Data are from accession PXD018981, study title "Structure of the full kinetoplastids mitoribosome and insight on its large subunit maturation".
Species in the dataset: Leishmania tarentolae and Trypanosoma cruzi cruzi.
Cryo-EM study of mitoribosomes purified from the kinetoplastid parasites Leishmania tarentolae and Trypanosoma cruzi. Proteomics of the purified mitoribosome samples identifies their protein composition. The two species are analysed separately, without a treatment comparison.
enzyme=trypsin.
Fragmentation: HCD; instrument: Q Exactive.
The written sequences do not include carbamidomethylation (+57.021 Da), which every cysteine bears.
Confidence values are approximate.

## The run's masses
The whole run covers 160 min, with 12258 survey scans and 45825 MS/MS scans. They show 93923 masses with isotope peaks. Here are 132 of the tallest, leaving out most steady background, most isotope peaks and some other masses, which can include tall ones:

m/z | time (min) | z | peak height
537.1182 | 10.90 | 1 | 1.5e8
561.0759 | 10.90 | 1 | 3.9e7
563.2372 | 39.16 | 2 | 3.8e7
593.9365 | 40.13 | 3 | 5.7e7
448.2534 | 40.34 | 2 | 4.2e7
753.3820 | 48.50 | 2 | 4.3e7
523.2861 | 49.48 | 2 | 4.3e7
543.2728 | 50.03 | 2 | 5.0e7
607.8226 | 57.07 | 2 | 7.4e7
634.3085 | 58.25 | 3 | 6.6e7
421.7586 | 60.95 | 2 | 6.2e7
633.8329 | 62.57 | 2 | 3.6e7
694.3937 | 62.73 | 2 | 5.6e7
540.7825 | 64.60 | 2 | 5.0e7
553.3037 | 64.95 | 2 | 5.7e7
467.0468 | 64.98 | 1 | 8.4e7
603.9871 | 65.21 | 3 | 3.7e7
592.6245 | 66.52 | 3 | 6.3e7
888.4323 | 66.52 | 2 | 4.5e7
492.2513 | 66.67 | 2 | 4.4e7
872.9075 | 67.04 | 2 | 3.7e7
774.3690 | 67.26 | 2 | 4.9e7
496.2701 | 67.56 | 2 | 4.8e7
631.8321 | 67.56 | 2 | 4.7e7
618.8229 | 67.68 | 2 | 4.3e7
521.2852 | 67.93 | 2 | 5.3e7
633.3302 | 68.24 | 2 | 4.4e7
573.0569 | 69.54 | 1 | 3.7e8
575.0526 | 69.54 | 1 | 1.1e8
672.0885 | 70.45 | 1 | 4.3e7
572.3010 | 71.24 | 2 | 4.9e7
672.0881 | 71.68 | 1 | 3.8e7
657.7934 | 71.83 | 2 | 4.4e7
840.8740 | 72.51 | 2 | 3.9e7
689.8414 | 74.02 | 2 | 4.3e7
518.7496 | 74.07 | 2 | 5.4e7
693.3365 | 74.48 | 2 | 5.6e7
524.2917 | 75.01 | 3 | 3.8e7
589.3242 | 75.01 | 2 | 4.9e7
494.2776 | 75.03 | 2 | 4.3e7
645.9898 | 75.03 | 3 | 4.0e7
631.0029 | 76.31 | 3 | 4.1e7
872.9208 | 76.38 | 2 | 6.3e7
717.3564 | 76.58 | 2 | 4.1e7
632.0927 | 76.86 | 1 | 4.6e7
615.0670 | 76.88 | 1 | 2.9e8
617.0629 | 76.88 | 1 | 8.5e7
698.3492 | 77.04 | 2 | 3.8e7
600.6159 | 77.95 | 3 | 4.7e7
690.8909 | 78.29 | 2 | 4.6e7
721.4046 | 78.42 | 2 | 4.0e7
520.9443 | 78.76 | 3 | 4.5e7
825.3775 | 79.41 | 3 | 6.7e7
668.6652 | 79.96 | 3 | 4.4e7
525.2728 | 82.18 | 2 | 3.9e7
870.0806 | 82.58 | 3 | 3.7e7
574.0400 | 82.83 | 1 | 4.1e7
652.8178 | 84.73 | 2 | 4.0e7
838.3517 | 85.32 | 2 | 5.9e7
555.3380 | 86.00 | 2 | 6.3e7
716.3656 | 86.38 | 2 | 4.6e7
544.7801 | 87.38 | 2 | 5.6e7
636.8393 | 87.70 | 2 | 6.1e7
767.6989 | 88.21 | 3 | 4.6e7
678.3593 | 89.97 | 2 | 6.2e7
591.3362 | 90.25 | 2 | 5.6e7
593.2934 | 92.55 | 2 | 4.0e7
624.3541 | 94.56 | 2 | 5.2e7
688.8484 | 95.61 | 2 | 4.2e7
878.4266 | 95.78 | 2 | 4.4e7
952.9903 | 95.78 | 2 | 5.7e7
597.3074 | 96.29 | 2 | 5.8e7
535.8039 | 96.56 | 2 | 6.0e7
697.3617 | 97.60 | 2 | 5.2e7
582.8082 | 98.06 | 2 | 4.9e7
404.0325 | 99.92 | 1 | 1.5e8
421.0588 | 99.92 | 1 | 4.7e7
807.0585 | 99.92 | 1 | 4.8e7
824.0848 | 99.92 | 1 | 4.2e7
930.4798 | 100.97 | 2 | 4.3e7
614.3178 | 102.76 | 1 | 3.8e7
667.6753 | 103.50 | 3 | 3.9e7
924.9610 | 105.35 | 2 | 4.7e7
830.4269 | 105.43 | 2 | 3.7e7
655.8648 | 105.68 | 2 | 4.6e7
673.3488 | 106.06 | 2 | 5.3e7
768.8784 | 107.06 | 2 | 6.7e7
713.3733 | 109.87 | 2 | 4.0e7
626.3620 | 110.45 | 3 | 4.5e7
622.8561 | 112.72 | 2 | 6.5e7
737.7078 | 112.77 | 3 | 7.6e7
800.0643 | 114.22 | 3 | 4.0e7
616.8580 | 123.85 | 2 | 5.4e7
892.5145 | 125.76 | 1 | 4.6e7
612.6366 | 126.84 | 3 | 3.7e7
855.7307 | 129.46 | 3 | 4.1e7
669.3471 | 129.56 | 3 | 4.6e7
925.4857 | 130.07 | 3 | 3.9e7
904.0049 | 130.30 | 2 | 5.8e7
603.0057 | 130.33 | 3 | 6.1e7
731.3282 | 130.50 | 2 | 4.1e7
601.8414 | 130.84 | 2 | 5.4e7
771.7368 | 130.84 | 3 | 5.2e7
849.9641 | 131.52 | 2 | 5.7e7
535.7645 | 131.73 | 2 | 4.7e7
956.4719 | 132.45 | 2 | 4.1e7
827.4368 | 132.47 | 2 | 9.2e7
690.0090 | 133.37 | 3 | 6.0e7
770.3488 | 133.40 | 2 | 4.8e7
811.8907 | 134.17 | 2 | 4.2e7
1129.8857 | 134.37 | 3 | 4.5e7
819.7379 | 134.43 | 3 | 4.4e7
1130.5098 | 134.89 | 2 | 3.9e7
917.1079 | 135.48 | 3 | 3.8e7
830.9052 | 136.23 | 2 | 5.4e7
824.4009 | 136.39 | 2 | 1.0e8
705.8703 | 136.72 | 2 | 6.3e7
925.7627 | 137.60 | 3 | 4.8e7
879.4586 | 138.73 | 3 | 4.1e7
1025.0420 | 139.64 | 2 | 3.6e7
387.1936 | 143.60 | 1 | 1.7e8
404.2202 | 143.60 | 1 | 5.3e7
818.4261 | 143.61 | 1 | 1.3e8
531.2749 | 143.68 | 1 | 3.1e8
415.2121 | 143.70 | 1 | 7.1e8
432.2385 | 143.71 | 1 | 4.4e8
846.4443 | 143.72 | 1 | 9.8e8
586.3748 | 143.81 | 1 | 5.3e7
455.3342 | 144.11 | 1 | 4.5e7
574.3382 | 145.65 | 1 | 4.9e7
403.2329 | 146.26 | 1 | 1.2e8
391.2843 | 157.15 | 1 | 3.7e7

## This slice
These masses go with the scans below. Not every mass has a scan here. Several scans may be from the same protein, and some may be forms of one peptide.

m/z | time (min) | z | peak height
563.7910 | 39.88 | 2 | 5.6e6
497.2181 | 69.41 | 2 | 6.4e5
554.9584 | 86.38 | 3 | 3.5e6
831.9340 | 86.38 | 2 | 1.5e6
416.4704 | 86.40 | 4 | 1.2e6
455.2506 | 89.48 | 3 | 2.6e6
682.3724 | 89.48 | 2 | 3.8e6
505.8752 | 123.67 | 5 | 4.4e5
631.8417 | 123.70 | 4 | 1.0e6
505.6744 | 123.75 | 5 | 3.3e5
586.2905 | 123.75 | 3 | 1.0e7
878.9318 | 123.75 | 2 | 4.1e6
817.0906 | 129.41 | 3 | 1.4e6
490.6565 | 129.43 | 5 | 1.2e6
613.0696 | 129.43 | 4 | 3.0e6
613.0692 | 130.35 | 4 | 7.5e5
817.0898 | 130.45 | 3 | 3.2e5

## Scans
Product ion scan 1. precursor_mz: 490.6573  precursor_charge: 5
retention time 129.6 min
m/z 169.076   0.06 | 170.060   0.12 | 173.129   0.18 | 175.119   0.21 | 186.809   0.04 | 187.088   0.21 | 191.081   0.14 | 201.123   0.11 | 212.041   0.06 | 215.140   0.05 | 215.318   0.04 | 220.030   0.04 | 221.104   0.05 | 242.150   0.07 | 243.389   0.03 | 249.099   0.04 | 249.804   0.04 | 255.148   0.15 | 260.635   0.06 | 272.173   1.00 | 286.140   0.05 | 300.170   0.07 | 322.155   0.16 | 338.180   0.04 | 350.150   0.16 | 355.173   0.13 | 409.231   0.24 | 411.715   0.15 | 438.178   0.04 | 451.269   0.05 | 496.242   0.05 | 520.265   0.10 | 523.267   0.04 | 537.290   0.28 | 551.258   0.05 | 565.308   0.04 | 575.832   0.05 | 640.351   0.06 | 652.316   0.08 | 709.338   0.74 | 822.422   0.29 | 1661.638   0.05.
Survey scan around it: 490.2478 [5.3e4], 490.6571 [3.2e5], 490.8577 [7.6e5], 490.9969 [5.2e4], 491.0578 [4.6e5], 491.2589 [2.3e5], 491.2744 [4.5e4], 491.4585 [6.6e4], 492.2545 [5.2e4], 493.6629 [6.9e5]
Annotated peaks: y1 +R 175.119, y2 +P 272.173, y3 +H 409.231, y4 +Q 537.290, y5 +D 652.316, y6 +G 709.338, y6^2+ 355.173, y7 +L 822.422, y7^2+ 411.715, b2 +IS 201.123, b4 +LH 451.269, b5 +N 565.308, y2-17 255.148, y4-17 520.265, y4-17^2+ 260.635, y8-17^2+ 496.242, a2 173.129, internal TL 215.140, internal LQ 242.150, internal LGD 286.140, internal WL 300.170, internal YW-28 322.155, internal SLH 338.180, internal YW 350.150
Peptide call: ISLHNKWGTLQYWLGDQHPR (prob. 99%)
From: Uncharacterized protein (LtaPh_2706400, A0A640KK59)

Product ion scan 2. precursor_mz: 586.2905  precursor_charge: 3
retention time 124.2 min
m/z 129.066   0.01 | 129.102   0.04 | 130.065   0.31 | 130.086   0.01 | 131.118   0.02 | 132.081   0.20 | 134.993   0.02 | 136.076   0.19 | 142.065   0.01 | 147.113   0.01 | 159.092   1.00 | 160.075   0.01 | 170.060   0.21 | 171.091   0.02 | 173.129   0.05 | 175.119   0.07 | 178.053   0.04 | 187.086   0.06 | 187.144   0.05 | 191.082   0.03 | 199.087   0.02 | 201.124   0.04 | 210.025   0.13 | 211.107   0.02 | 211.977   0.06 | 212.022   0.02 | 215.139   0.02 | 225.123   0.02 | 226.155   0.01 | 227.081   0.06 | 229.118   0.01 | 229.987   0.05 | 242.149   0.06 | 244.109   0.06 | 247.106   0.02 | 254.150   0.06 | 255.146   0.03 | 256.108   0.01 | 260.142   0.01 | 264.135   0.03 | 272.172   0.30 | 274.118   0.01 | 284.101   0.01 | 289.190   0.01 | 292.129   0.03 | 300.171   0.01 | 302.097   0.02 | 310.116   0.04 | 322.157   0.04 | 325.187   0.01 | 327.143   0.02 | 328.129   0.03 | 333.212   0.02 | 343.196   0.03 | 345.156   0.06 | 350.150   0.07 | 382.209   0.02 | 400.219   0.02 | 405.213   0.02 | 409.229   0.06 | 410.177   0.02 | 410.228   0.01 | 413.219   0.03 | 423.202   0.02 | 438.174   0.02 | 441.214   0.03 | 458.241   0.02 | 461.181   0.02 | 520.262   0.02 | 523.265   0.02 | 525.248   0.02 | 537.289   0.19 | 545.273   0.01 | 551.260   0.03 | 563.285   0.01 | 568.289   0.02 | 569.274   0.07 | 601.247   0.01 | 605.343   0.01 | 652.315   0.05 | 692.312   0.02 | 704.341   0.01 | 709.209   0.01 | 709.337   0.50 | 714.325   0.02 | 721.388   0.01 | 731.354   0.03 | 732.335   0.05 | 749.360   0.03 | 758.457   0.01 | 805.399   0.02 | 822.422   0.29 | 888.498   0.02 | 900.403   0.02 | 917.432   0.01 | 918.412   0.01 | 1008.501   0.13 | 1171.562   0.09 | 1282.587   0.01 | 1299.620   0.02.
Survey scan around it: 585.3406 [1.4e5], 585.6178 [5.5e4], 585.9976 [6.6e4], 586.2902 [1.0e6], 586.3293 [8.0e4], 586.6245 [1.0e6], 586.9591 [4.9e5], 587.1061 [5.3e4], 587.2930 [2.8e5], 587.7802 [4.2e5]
Compared with scan 1, the neutral mass is about 692.40 Da lighter. The peaks in common include scan 1's y1, y2, y3, y4, y5, y6 and y7.
Annotated peaks: y1 +R 175.119, y2 +P 272.172, y3 +H 409.229, y4 +Q 537.289, y5 +D 652.315, y6 +G 709.337, y7 +L 822.422, y8 +W 1008.501, y9 +Y 1171.562, y10 +Q 1299.620, b2 +WG 244.109, b3 +T 345.156, b4 +L 458.241, b6 +QY 749.360, y2-17 255.146, y4-17 520.262, y6-17 692.312, y7-17 805.399, y10-17 1282.587, b3-18 327.143, b5-18 568.289, b5-17 569.274, b6-18 731.354, b6-17 732.335, b7-18 917.432, b7-17 918.412, internal TL-28 187.144, internal TL 215.139, internal LQ 242.149, internal QY-28 264.135, internal QY 292.129, internal WL 300.171, internal YW-28 322.157, internal TLQ-18 325.187, internal TLQ 343.196, internal YW 350.150, internal GTLQ 400.219, internal LQY 405.213, internal GDQH 438.174, Imm-Y 136.076, Imm-W 159.092
Peptide call: WGTLQYWLGDQHPR (prob. 99%)
From: Uncharacterized protein (LtaPh_2706400, A0A640KK59)

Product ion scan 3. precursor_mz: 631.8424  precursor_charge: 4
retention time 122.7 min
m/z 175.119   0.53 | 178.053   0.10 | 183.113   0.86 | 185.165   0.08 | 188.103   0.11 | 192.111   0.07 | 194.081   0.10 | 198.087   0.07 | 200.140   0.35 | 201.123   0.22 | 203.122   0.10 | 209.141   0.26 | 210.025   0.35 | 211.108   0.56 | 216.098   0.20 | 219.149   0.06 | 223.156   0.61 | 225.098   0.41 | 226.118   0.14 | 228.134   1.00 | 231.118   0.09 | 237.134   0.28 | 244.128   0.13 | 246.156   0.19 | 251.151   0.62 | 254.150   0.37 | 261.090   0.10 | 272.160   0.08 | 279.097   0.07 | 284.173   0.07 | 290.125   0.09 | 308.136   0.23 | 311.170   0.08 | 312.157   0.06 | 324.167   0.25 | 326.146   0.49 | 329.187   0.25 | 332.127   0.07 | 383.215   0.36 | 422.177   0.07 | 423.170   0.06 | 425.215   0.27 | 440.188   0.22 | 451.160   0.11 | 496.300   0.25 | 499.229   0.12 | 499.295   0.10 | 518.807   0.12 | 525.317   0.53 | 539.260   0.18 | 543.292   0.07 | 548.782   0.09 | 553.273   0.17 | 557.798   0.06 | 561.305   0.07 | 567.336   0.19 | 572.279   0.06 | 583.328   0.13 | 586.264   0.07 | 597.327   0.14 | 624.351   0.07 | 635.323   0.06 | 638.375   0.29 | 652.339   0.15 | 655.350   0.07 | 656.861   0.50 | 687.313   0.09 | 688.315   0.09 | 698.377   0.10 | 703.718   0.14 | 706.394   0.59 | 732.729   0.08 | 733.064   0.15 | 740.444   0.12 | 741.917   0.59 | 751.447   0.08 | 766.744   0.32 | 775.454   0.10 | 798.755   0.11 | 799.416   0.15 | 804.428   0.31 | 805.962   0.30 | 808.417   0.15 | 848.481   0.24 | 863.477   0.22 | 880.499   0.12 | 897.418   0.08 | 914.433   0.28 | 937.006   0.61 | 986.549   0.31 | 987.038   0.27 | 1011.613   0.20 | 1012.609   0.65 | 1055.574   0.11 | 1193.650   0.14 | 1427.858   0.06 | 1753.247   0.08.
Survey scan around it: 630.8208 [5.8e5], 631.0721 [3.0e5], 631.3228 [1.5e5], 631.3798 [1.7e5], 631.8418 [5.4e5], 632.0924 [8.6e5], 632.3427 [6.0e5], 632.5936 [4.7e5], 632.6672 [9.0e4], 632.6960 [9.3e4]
Annotated peaks: y1 +R 175.119, y2 +A 246.156, y3 +H 383.215, y3^2+ 192.111, y4 +L 496.300, y5 +A 567.336, y5^2+ 284.173, y6 +A 638.375, y7 +L 751.447, y8 +E 880.499, y9^2+ +R 518.807, y10^2+ +E 583.328, y11^2+ +F 656.861, y12^2+ +V 706.394, y13^2+ +A 741.917, y14^2+ +K 805.962, y15^2+ +D 863.477, y16^2+ +F 937.006, y17^2+ +V 986.549, y18^3+ +H 703.718, y19^3+ +S 732.729, y21^3+ +NT 804.428, b2 +LN 228.134, b3 +T 329.187, b5 +SH 553.273, b6 +V 652.339, b7 +F 799.416, b8 +D 914.433, b2-17 211.108, b3-18 311.170, b3-17 312.157, b6-17 635.323, b8-17 897.418, b10-17^2+ 548.782, a2 200.140, a6 624.351, internal NT-28 188.103, internal NT-18 198.087, internal HV-28 209.141, internal NT 216.098, internal LH-28 223.156, internal SH 225.098, internal HV 237.134, internal DK 244.128, internal LH 251.151, internal TSH-18 308.136, internal SHV 324.167, internal TSH 326.146, internal TSHV 425.215, internal NTSH 440.188, internal HVFD 499.229, y19^3+ 13C 733.064
Peptide call: LNTSHVFDKAVFERELAALHAR (prob. 99%)
From: Uncharacterized protein (LtaPh_2706400, A0A640KK59)

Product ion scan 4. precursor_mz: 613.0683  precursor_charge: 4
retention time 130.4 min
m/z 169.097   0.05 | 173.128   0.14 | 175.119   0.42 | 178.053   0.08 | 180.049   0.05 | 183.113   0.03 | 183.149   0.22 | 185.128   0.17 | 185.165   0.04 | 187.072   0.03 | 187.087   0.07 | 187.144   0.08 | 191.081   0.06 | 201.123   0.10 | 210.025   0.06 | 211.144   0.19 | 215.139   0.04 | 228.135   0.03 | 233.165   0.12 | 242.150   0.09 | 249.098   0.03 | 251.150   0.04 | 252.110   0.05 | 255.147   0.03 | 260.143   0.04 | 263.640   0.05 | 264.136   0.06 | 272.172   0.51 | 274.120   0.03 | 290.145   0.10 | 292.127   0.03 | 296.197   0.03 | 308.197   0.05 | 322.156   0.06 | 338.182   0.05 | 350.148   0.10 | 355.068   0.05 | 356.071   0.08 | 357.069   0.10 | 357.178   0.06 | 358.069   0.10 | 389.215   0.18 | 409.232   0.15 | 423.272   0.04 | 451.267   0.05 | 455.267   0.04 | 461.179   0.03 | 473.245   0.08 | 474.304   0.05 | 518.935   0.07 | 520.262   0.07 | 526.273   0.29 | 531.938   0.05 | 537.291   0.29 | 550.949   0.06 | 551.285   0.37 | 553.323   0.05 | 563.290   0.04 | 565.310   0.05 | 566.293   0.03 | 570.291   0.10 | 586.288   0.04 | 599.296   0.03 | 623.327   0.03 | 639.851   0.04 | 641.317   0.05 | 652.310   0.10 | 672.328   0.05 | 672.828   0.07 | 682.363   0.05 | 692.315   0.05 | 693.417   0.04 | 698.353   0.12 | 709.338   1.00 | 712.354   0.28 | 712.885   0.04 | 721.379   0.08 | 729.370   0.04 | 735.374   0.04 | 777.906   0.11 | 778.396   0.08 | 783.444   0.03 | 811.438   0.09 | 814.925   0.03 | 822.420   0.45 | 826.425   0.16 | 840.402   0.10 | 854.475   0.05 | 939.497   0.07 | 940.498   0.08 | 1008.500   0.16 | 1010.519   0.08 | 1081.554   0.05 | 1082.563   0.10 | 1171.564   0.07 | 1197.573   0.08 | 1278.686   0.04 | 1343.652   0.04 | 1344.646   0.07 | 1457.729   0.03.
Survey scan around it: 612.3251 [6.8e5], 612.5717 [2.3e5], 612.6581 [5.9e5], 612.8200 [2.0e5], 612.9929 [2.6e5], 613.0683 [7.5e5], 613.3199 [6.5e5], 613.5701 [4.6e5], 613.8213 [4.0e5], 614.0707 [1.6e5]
Same neutral mass as scan 1, at another charge. The peaks in common include scan 1's b5, y1, y2, y3, y4, y5, y6 and y7.
Annotated peaks: y1 +R 175.119, y2 +P 272.172, y3 +H 409.232, y4 +Q 537.291, y5 +D 652.310, y6 +G 709.338, y7 +L 822.420, y8 +W 1008.500, y9 +Y 1171.564, y9^2+ 586.288, b2 +IS 201.123, b4 +LH 451.267, b5 +N 565.310, b11 1278.686, b11^2+ 639.851, b12^2+ +Y 721.379, y2-17 255.147, y4-17 520.262, y6-17 692.315, y10-18^2+ 641.317, y11-17^2+ 698.353, b2-18 183.113, b3-18 296.197, a2 173.128, a4 423.272, internal TL-28 187.144, internal TL 215.139, internal LQ 242.150, internal LH 251.150, internal HN 252.110, internal QY-28 264.136, internal QY 292.127, internal YW-28 322.156, internal SLH 338.182, internal YW 350.148
Peptide call: ISLHNKWGTLQYWLGDQHPR (prob. 99%)
From: Uncharacterized protein (LtaPh_2706400, A0A640KK59)

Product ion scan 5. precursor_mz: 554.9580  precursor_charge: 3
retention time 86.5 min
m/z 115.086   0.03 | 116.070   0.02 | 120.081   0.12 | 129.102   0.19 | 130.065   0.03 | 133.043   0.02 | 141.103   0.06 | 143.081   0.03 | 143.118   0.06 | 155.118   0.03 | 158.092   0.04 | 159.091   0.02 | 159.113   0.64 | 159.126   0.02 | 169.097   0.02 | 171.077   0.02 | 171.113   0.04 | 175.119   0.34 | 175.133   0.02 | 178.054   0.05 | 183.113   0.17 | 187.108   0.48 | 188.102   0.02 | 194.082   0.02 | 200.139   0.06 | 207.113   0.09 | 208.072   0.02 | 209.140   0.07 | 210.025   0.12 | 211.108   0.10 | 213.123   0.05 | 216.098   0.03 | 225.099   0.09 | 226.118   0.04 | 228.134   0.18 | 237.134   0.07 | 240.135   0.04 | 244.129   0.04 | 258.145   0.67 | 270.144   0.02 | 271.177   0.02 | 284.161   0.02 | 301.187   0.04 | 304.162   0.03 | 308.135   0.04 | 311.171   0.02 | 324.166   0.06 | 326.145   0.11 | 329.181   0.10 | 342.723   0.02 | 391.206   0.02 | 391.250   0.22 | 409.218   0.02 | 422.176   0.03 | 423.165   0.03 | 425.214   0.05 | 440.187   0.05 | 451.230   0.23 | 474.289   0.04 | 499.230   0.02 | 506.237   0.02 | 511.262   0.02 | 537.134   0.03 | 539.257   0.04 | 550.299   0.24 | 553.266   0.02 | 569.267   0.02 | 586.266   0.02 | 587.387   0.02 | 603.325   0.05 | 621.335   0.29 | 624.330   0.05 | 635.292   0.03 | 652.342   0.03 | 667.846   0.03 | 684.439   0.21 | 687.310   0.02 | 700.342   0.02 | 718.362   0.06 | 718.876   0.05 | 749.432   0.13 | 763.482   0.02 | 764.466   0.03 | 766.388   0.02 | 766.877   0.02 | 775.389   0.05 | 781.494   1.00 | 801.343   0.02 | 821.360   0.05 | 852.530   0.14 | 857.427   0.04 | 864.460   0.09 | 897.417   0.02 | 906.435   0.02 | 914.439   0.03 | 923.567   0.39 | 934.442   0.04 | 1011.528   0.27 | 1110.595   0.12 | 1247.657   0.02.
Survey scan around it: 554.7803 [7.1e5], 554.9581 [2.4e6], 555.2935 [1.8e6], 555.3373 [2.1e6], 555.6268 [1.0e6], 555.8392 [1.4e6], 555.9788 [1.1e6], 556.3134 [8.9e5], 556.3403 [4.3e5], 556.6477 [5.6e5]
Against scan 3, this peptide measures about 861.49 Da lighter. Recurring here: that scan's b2, b3, b6, b8 and y1. Shifted by that mass, divided by the ion's charge: that scan's y11^2+ to 226.118 (y3^2+ here), y13^2+ to 311.171 (y5^2+ here).
Annotated peaks: y1 +R 175.119, y2 +E 304.162, y3 +F 451.230, y3^2+ 226.118, y4 +V 550.299, y5 +A 621.335, y5^2+ 311.171, y6 +K 749.432, y7 +D 864.460, y8 +F 1011.528, y9 +V 1110.595, y10 +H 1247.657, y10^2+ 624.330, y11^2+ +S 667.846, y13^2+ +NT 775.389, b2 +LN 228.134, b3 +T 329.181, b6 +SHV 652.342, b8 +FD 914.439, y1-17 158.092, y5-18 603.325, y13-18^2+ 766.388, y13-17^2+ 766.877, b2-17 211.108, b7-18^2+ 391.206, b8-17 897.417, a2 200.139, a3 301.187, internal TSH-18 308.135, internal SHV 324.166, internal TSH 326.145, internal TSHV 425.214, internal NTSH 440.187, internal HVFD 499.230, Imm-F 120.081
Peptide call: LNTSHVFDKAVFER (prob. 99%)
From: Uncharacterized protein (LtaPh_2706400, A0A640KK59)
Probably mixed in: SVAAPPISVIR, charge 2, m/z 555.34; its peaks: b2 187.108, b3 258.145, y5 587.387, y6 684.439, y7 781.494, y8 852.530, y9 923.567

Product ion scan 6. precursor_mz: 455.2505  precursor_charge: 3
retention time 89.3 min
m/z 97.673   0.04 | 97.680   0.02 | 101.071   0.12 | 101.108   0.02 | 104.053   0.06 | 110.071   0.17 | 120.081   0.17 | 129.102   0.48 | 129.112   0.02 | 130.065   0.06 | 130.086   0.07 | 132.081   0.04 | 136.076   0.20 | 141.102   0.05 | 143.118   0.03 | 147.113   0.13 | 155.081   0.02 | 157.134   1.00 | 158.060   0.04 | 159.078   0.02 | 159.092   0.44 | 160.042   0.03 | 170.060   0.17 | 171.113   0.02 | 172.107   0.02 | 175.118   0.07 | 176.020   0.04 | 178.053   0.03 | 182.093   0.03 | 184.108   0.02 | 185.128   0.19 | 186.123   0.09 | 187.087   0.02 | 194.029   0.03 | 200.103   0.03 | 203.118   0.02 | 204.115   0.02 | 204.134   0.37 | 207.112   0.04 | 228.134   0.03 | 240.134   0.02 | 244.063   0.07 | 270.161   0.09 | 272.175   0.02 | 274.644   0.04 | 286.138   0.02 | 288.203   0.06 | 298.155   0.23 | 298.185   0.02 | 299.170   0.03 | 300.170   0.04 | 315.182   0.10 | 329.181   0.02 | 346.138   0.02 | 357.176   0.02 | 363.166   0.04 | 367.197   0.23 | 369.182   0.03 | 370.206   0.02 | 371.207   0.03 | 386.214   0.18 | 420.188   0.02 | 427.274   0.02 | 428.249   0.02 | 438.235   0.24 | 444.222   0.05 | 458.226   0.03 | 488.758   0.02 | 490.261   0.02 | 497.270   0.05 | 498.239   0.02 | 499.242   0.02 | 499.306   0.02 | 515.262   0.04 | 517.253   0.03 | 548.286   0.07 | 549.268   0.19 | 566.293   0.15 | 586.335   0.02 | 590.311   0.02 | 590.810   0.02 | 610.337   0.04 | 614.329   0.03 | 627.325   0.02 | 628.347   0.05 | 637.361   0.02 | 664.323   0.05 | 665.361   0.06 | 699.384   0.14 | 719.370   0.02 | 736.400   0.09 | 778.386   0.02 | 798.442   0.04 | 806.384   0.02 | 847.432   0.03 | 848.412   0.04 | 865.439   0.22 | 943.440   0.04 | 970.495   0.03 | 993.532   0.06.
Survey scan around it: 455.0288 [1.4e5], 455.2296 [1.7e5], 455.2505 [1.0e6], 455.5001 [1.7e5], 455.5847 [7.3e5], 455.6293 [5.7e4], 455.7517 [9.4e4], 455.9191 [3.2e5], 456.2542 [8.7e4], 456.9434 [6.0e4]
Annotated peaks: y1 +K 147.113, y2 +G 204.134, y3 +Y 367.197, y4 +A 438.235, y5 +Q 566.293, y6 +V 665.361, y7 +A 736.400, y8 +E 865.439, y9 +K 993.532, y9^2+ 497.270, y10^2+ +W 590.311, b2 +AL 185.128, b3 +W 371.207, b4 +K 499.306, b5 +E 628.347, b6 +A 699.384, y1-18 129.102, y1-17 130.086, y2-18 186.123, y5-17 549.268, y7-17 719.370, y8-18 847.432, y8-17 848.412, y9-17^2+ 488.758, b5-18 610.337, a2 157.134, internal AV-28 143.118, internal AV 171.113, internal QA-28 172.107, internal QA 200.103, internal VQ 228.134, internal LW-28 272.175, internal AVQ 299.170, internal LW 300.170, internal WK 315.182, internal KEA 329.181, internal QAY 363.166, internal AVQA 370.206, internal QAYG 420.188, internal KEAV 428.249, internal WKE 444.222, internal WKEA 515.262, Imm-Q 101.071, Imm-K 101.108, Imm-Y 136.076, Imm-W 159.092, y10^2+ 13C 590.810
Peptide call: ALWKEAVQAYGK (prob. 99%)
From: Uncharacterized protein (LtaPh_2706400, A0A640KK59)

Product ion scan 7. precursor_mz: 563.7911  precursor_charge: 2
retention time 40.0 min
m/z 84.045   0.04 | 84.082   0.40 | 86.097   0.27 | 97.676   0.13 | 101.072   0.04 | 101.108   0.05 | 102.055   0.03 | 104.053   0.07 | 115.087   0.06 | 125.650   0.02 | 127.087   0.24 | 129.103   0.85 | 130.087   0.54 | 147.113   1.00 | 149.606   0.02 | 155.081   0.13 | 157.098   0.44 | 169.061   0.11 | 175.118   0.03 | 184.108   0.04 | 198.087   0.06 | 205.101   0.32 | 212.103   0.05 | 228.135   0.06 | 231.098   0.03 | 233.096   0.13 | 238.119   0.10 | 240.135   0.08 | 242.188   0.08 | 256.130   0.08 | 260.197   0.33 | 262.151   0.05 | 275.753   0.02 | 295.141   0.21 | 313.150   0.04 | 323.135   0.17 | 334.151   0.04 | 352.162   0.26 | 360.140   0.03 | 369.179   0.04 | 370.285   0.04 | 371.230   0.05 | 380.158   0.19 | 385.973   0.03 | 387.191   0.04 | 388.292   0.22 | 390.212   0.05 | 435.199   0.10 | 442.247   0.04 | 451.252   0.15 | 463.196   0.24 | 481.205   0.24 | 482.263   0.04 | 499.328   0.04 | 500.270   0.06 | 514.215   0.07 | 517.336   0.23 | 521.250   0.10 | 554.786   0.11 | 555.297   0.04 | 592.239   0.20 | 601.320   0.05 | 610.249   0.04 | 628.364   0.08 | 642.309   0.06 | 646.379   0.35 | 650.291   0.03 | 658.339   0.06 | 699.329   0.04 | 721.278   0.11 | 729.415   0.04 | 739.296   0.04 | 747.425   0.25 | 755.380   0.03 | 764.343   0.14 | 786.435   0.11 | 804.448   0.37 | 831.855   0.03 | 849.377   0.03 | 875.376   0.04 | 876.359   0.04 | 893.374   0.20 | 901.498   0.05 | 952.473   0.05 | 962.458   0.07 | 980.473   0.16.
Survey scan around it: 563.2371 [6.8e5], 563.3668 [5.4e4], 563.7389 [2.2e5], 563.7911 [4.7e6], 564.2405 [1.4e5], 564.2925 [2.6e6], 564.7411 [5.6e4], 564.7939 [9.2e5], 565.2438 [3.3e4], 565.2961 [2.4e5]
Annotated peaks: y1 +K 147.113, y2 +L 260.197, y3 +K 388.292, y4 +E 517.336, y5 +E 646.379, y6 +T 747.425, y7 +G 804.448, y8 +P 901.498, y8^2+ 451.252, b2 +[Gln->pyro-Glu]-QG 169.061, b4 +GP 323.135, b5 +G 380.158, b6 +T 481.205, b7 +E 610.249, b8 +E 739.296, b10 +KL 980.473, y1-18 129.103, y1-17 130.087, y2-18 242.188, y4-18 499.328, y5-18 628.364, y6-18 729.415, y7-18 786.435, y8-18^2+ 442.247, b6-18 463.196, b7-18 592.239, b8-18 721.278, b9-18 849.377, b10-18 962.458, a1 84.045, a3 198.087, a4 295.141, a5 352.162, a10 952.473, p-18^2+ 554.786, internal GP-28 127.087, internal GP 155.081, internal GGP 212.103, internal TE 231.098, internal PGT-18 238.119, internal PGT 256.130, internal GPGT 313.150, internal TEE 360.140, internal EEK-18 369.179, internal EKL 371.230, internal EEK 387.191, internal EEKL 500.270, internal PGTEE 514.215, internal PGTEEK 642.309, Imm-K-17 84.082, Imm-L/I 86.097, Imm-Q 101.072, Imm-K 101.108, Imm-E 102.055
Peptide call: [Gln->pyro-Glu]-QGGPGTEEKLK (prob. 99%)
From: Uncharacterized protein (LtaPh_2706400, A0A640KK59)
Probably mixed in: TMENEMQSR, charge 2, m/z 563.24; its peaks: y1 175.118, b2 233.096, y2 262.151, y3 390.212, y4 521.250, y5 650.291, y6 764.343, y7 893.374

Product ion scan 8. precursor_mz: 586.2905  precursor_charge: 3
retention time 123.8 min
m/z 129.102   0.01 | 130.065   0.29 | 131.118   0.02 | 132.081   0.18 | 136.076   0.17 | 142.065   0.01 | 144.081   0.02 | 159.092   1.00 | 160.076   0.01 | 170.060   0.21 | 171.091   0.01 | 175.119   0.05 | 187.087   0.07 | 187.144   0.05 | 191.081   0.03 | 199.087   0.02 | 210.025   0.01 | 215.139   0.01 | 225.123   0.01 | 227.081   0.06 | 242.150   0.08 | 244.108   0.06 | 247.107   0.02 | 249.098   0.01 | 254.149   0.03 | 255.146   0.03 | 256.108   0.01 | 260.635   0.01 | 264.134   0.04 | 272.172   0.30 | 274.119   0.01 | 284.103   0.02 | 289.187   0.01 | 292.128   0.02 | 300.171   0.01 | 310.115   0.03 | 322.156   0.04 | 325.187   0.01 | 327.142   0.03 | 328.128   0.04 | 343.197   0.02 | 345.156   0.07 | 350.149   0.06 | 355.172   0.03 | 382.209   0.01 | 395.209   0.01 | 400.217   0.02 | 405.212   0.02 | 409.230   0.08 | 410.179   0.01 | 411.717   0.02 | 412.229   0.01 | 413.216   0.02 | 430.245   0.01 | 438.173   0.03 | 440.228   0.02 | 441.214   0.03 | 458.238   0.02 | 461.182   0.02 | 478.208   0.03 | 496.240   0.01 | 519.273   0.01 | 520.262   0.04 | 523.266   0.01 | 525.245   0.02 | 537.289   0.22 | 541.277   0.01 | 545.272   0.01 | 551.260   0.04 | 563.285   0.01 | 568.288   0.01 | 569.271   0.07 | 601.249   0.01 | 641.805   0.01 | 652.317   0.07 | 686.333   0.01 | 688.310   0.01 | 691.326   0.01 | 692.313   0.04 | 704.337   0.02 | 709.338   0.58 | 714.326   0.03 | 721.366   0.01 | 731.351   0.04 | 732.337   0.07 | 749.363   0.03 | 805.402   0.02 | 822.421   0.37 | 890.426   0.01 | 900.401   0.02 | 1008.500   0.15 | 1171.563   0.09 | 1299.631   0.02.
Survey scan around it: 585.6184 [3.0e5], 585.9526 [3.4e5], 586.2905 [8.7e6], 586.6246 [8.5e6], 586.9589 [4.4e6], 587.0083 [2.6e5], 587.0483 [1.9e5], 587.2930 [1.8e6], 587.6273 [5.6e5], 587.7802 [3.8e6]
Same precursor as scan 2 and at about the same time. Shared peaks include that scan's y3, y4, y5, y6, y7, y8, y9 and y10.
Annotated peaks: y1 +R 175.119, y2 +P 272.172, y3 +H 409.230, y4 +Q 537.289, y5 +D 652.317, y6 +G 709.338, y6^2+ 355.172, y7 +L 822.421, y7^2+ 411.717, y8 +W 1008.500, y9 +Y 1171.563, y10 +Q 1299.631, b2 +WG 244.108, b3 +T 345.156, b4 +L 458.238, b6 +QY 749.363, y2-17 255.146, y4-17 520.262, y4-17^2+ 260.635, y6-18 691.326, y6-17 692.313, y7-17 805.402, y8-17^2+ 496.240, y10-17^2+ 641.805, b3-18 327.142, b4-18 440.228, b5-18 568.288, b5-17 569.271, b6-18 731.351, b6-17 732.337, a4 430.245, a6 721.366, internal TL-28 187.144, internal TL 215.139, internal LQ 242.150, internal QY-28 264.134, internal QY 292.128, internal WL 300.171, internal YW-28 322.156, internal TLQ-18 325.187, internal TLQ 343.197, internal YW 350.149, internal GTLQ 400.217, internal LQY 405.212, internal GDQH 438.173, internal QYW 478.208, Imm-Y 136.076, Imm-W 159.092
Peptide call: WGTLQYWLGDQHPR (prob. 99%)
From: Uncharacterized protein (LtaPh_2706400, A0A640KK59)

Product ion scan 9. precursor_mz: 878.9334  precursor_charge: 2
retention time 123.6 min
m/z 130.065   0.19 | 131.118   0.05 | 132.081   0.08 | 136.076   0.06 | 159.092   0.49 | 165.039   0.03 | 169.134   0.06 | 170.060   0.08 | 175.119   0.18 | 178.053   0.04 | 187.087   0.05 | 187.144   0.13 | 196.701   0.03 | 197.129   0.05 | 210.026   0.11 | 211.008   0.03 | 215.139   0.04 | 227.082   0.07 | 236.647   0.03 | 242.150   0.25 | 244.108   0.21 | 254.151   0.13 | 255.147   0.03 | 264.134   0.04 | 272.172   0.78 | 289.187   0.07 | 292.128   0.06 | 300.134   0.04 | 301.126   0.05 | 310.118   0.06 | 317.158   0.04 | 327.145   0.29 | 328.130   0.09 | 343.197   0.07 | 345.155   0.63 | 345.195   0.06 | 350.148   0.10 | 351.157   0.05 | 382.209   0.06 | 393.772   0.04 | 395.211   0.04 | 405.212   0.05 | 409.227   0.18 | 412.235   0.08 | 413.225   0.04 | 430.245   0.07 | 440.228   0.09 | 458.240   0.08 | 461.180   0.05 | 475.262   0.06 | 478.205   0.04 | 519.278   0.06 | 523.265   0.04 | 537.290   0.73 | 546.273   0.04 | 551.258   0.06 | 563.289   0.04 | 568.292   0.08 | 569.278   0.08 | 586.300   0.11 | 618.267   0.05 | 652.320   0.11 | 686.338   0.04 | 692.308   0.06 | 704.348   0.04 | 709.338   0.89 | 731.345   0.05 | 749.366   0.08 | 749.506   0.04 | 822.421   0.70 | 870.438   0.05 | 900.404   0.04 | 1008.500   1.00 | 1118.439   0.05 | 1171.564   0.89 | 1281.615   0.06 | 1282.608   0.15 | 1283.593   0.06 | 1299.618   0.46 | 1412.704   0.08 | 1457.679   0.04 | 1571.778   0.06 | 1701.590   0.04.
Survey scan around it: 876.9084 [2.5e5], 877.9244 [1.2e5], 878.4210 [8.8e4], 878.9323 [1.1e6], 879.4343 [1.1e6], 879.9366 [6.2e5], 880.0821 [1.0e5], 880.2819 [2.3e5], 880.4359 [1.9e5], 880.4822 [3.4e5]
Same neutral mass as scan 2, in a different charge state. Shared peaks include scan 2's y3, y4, y5, y6, y7, y8, y9 and y10.
Annotated peaks: y1 +R 175.119, y2 +P 272.172, y3 +H 409.227, y4 +Q 537.290, y5 +D 652.320, y6 +G 709.338, y7 +L 822.421, y8 +W 1008.500, y9 +Y 1171.564, y10 +Q 1299.618, y11 +L 1412.704, b2 +WG 244.108, b3 +T 345.155, b4 +L 458.240, b5 +Q 586.300, b6 +Y 749.366, y2-17 255.147, y4-18 519.278, y6-17 692.308, y10-18 1281.615, y10-17 1282.608, b3-18 327.145, b4-18 440.228, b5-18 568.292, b5-17 569.278, b6-18 731.345, a3 317.158, a4 430.245, internal TL-28 187.144, internal TL-18 197.129, internal TL 215.139, internal LQ 242.150, internal QY-28 264.134, internal QY 292.128, internal TLQ 343.197, internal YW 350.148, internal LQY 405.212, internal QYW 478.205, Imm-Y 136.076, Imm-W 159.092
Peptide call: WGTLQYWLGDQHPR (prob. 99%)
From: Uncharacterized protein (LtaPh_2706400, A0A640KK59)

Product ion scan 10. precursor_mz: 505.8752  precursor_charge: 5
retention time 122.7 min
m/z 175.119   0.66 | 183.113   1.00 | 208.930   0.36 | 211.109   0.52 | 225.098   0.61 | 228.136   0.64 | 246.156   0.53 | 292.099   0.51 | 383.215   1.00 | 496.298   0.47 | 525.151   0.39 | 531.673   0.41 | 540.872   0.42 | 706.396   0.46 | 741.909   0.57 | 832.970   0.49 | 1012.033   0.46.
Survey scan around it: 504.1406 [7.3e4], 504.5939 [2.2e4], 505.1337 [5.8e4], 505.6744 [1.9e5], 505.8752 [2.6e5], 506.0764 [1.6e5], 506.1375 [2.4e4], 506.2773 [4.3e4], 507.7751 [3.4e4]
Annotated peaks: y1 +R 175.119, y2 +A 246.156, y3 +H 383.215, y4 +L 496.298, y12^2+ 706.396, y13^2+ +A 741.909, b2 +LN 228.136, b2-17 211.109, internal SH 225.098
Peptide call: LNTSHVFDKAVFERELAALHAR picked at isotope +1 (prob. 90%)
From: Uncharacterized protein (LtaPh_2706400, A0A640KK59)

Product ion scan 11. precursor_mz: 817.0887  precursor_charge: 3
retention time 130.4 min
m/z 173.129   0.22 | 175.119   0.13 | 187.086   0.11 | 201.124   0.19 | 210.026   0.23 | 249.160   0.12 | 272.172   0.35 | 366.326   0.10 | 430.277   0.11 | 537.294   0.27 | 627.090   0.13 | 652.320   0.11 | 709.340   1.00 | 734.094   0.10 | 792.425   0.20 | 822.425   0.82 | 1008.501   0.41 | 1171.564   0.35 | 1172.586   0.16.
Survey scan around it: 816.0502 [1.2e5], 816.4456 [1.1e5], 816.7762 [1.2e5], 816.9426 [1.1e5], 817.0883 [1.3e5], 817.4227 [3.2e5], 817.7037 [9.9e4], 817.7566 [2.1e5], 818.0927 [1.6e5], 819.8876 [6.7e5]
The same neutral mass as scan 4, in a different charge state and at about the same time. Recurring here: that scan's y1, y2, y4, y5, y6, y7, y8 and y9.
Annotated peaks: y1 +R 175.119, y2 +P 272.172, y4 +QH 537.294, y5 +D 652.320, y6 +G 709.340, y7 +L 822.425, y8 +W 1008.501, y9 +Y 1171.564, b2 +IS 201.124, a2 173.129
Peptide call: ISLHNKWGTLQYWLGDQHPR (prob. 90%)
From: Uncharacterized protein (LtaPh_2706400, A0A640KK59)

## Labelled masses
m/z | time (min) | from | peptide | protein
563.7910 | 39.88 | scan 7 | [Gln->pyro-Glu]-QGGPGTEEKLK | Uncharacterized protein (A0A640KK59)
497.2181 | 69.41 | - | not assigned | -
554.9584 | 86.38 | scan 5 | LNTSHVFDKAVFER | Uncharacterized protein (A0A640KK59)
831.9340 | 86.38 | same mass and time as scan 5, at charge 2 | LNTSHVFDKAVFER | Uncharacterized protein (A0A640KK59)
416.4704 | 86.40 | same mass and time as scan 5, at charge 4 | LNTSHVFDKAVFER | Uncharacterized protein (A0A640KK59)
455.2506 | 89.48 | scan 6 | ALWKEAVQAYGK | Uncharacterized protein (A0A640KK59)
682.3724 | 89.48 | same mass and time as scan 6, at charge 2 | ALWKEAVQAYGK | Uncharacterized protein (A0A640KK59)
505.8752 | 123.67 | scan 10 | LNTSHVFDKAVFERELAALHAR picked at isotope +1 | Uncharacterized protein (A0A640KK59)
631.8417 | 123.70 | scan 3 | LNTSHVFDKAVFERELAALHAR | Uncharacterized protein (A0A640KK59)
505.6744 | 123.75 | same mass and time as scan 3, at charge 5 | LNTSHVFDKAVFERELAALHAR | Uncharacterized protein (A0A640KK59)
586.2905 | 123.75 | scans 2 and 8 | WGTLQYWLGDQHPR | Uncharacterized protein (A0A640KK59)
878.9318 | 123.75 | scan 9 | WGTLQYWLGDQHPR | Uncharacterized protein (A0A640KK59)
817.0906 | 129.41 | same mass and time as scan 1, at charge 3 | ISLHNKWGTLQYWLGDQHPR | Uncharacterized protein (A0A640KK59)
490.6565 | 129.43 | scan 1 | ISLHNKWGTLQYWLGDQHPR | Uncharacterized protein (A0A640KK59)
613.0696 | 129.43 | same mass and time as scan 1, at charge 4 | ISLHNKWGTLQYWLGDQHPR | Uncharacterized protein (A0A640KK59)
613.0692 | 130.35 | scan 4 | ISLHNKWGTLQYWLGDQHPR | Uncharacterized protein (A0A640KK59)
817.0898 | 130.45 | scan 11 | ISLHNKWGTLQYWLGDQHPR | Uncharacterized protein (A0A640KK59)

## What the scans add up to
- Scans 1, 2, 3, 4, 5, 6, 7, 8, 9, 10 and 11: 6 peptides of Uncharacterized protein (LtaPh_2706400, A0A640KK59). These scans cover residues 124-143 and 181-225 of its 891 residues.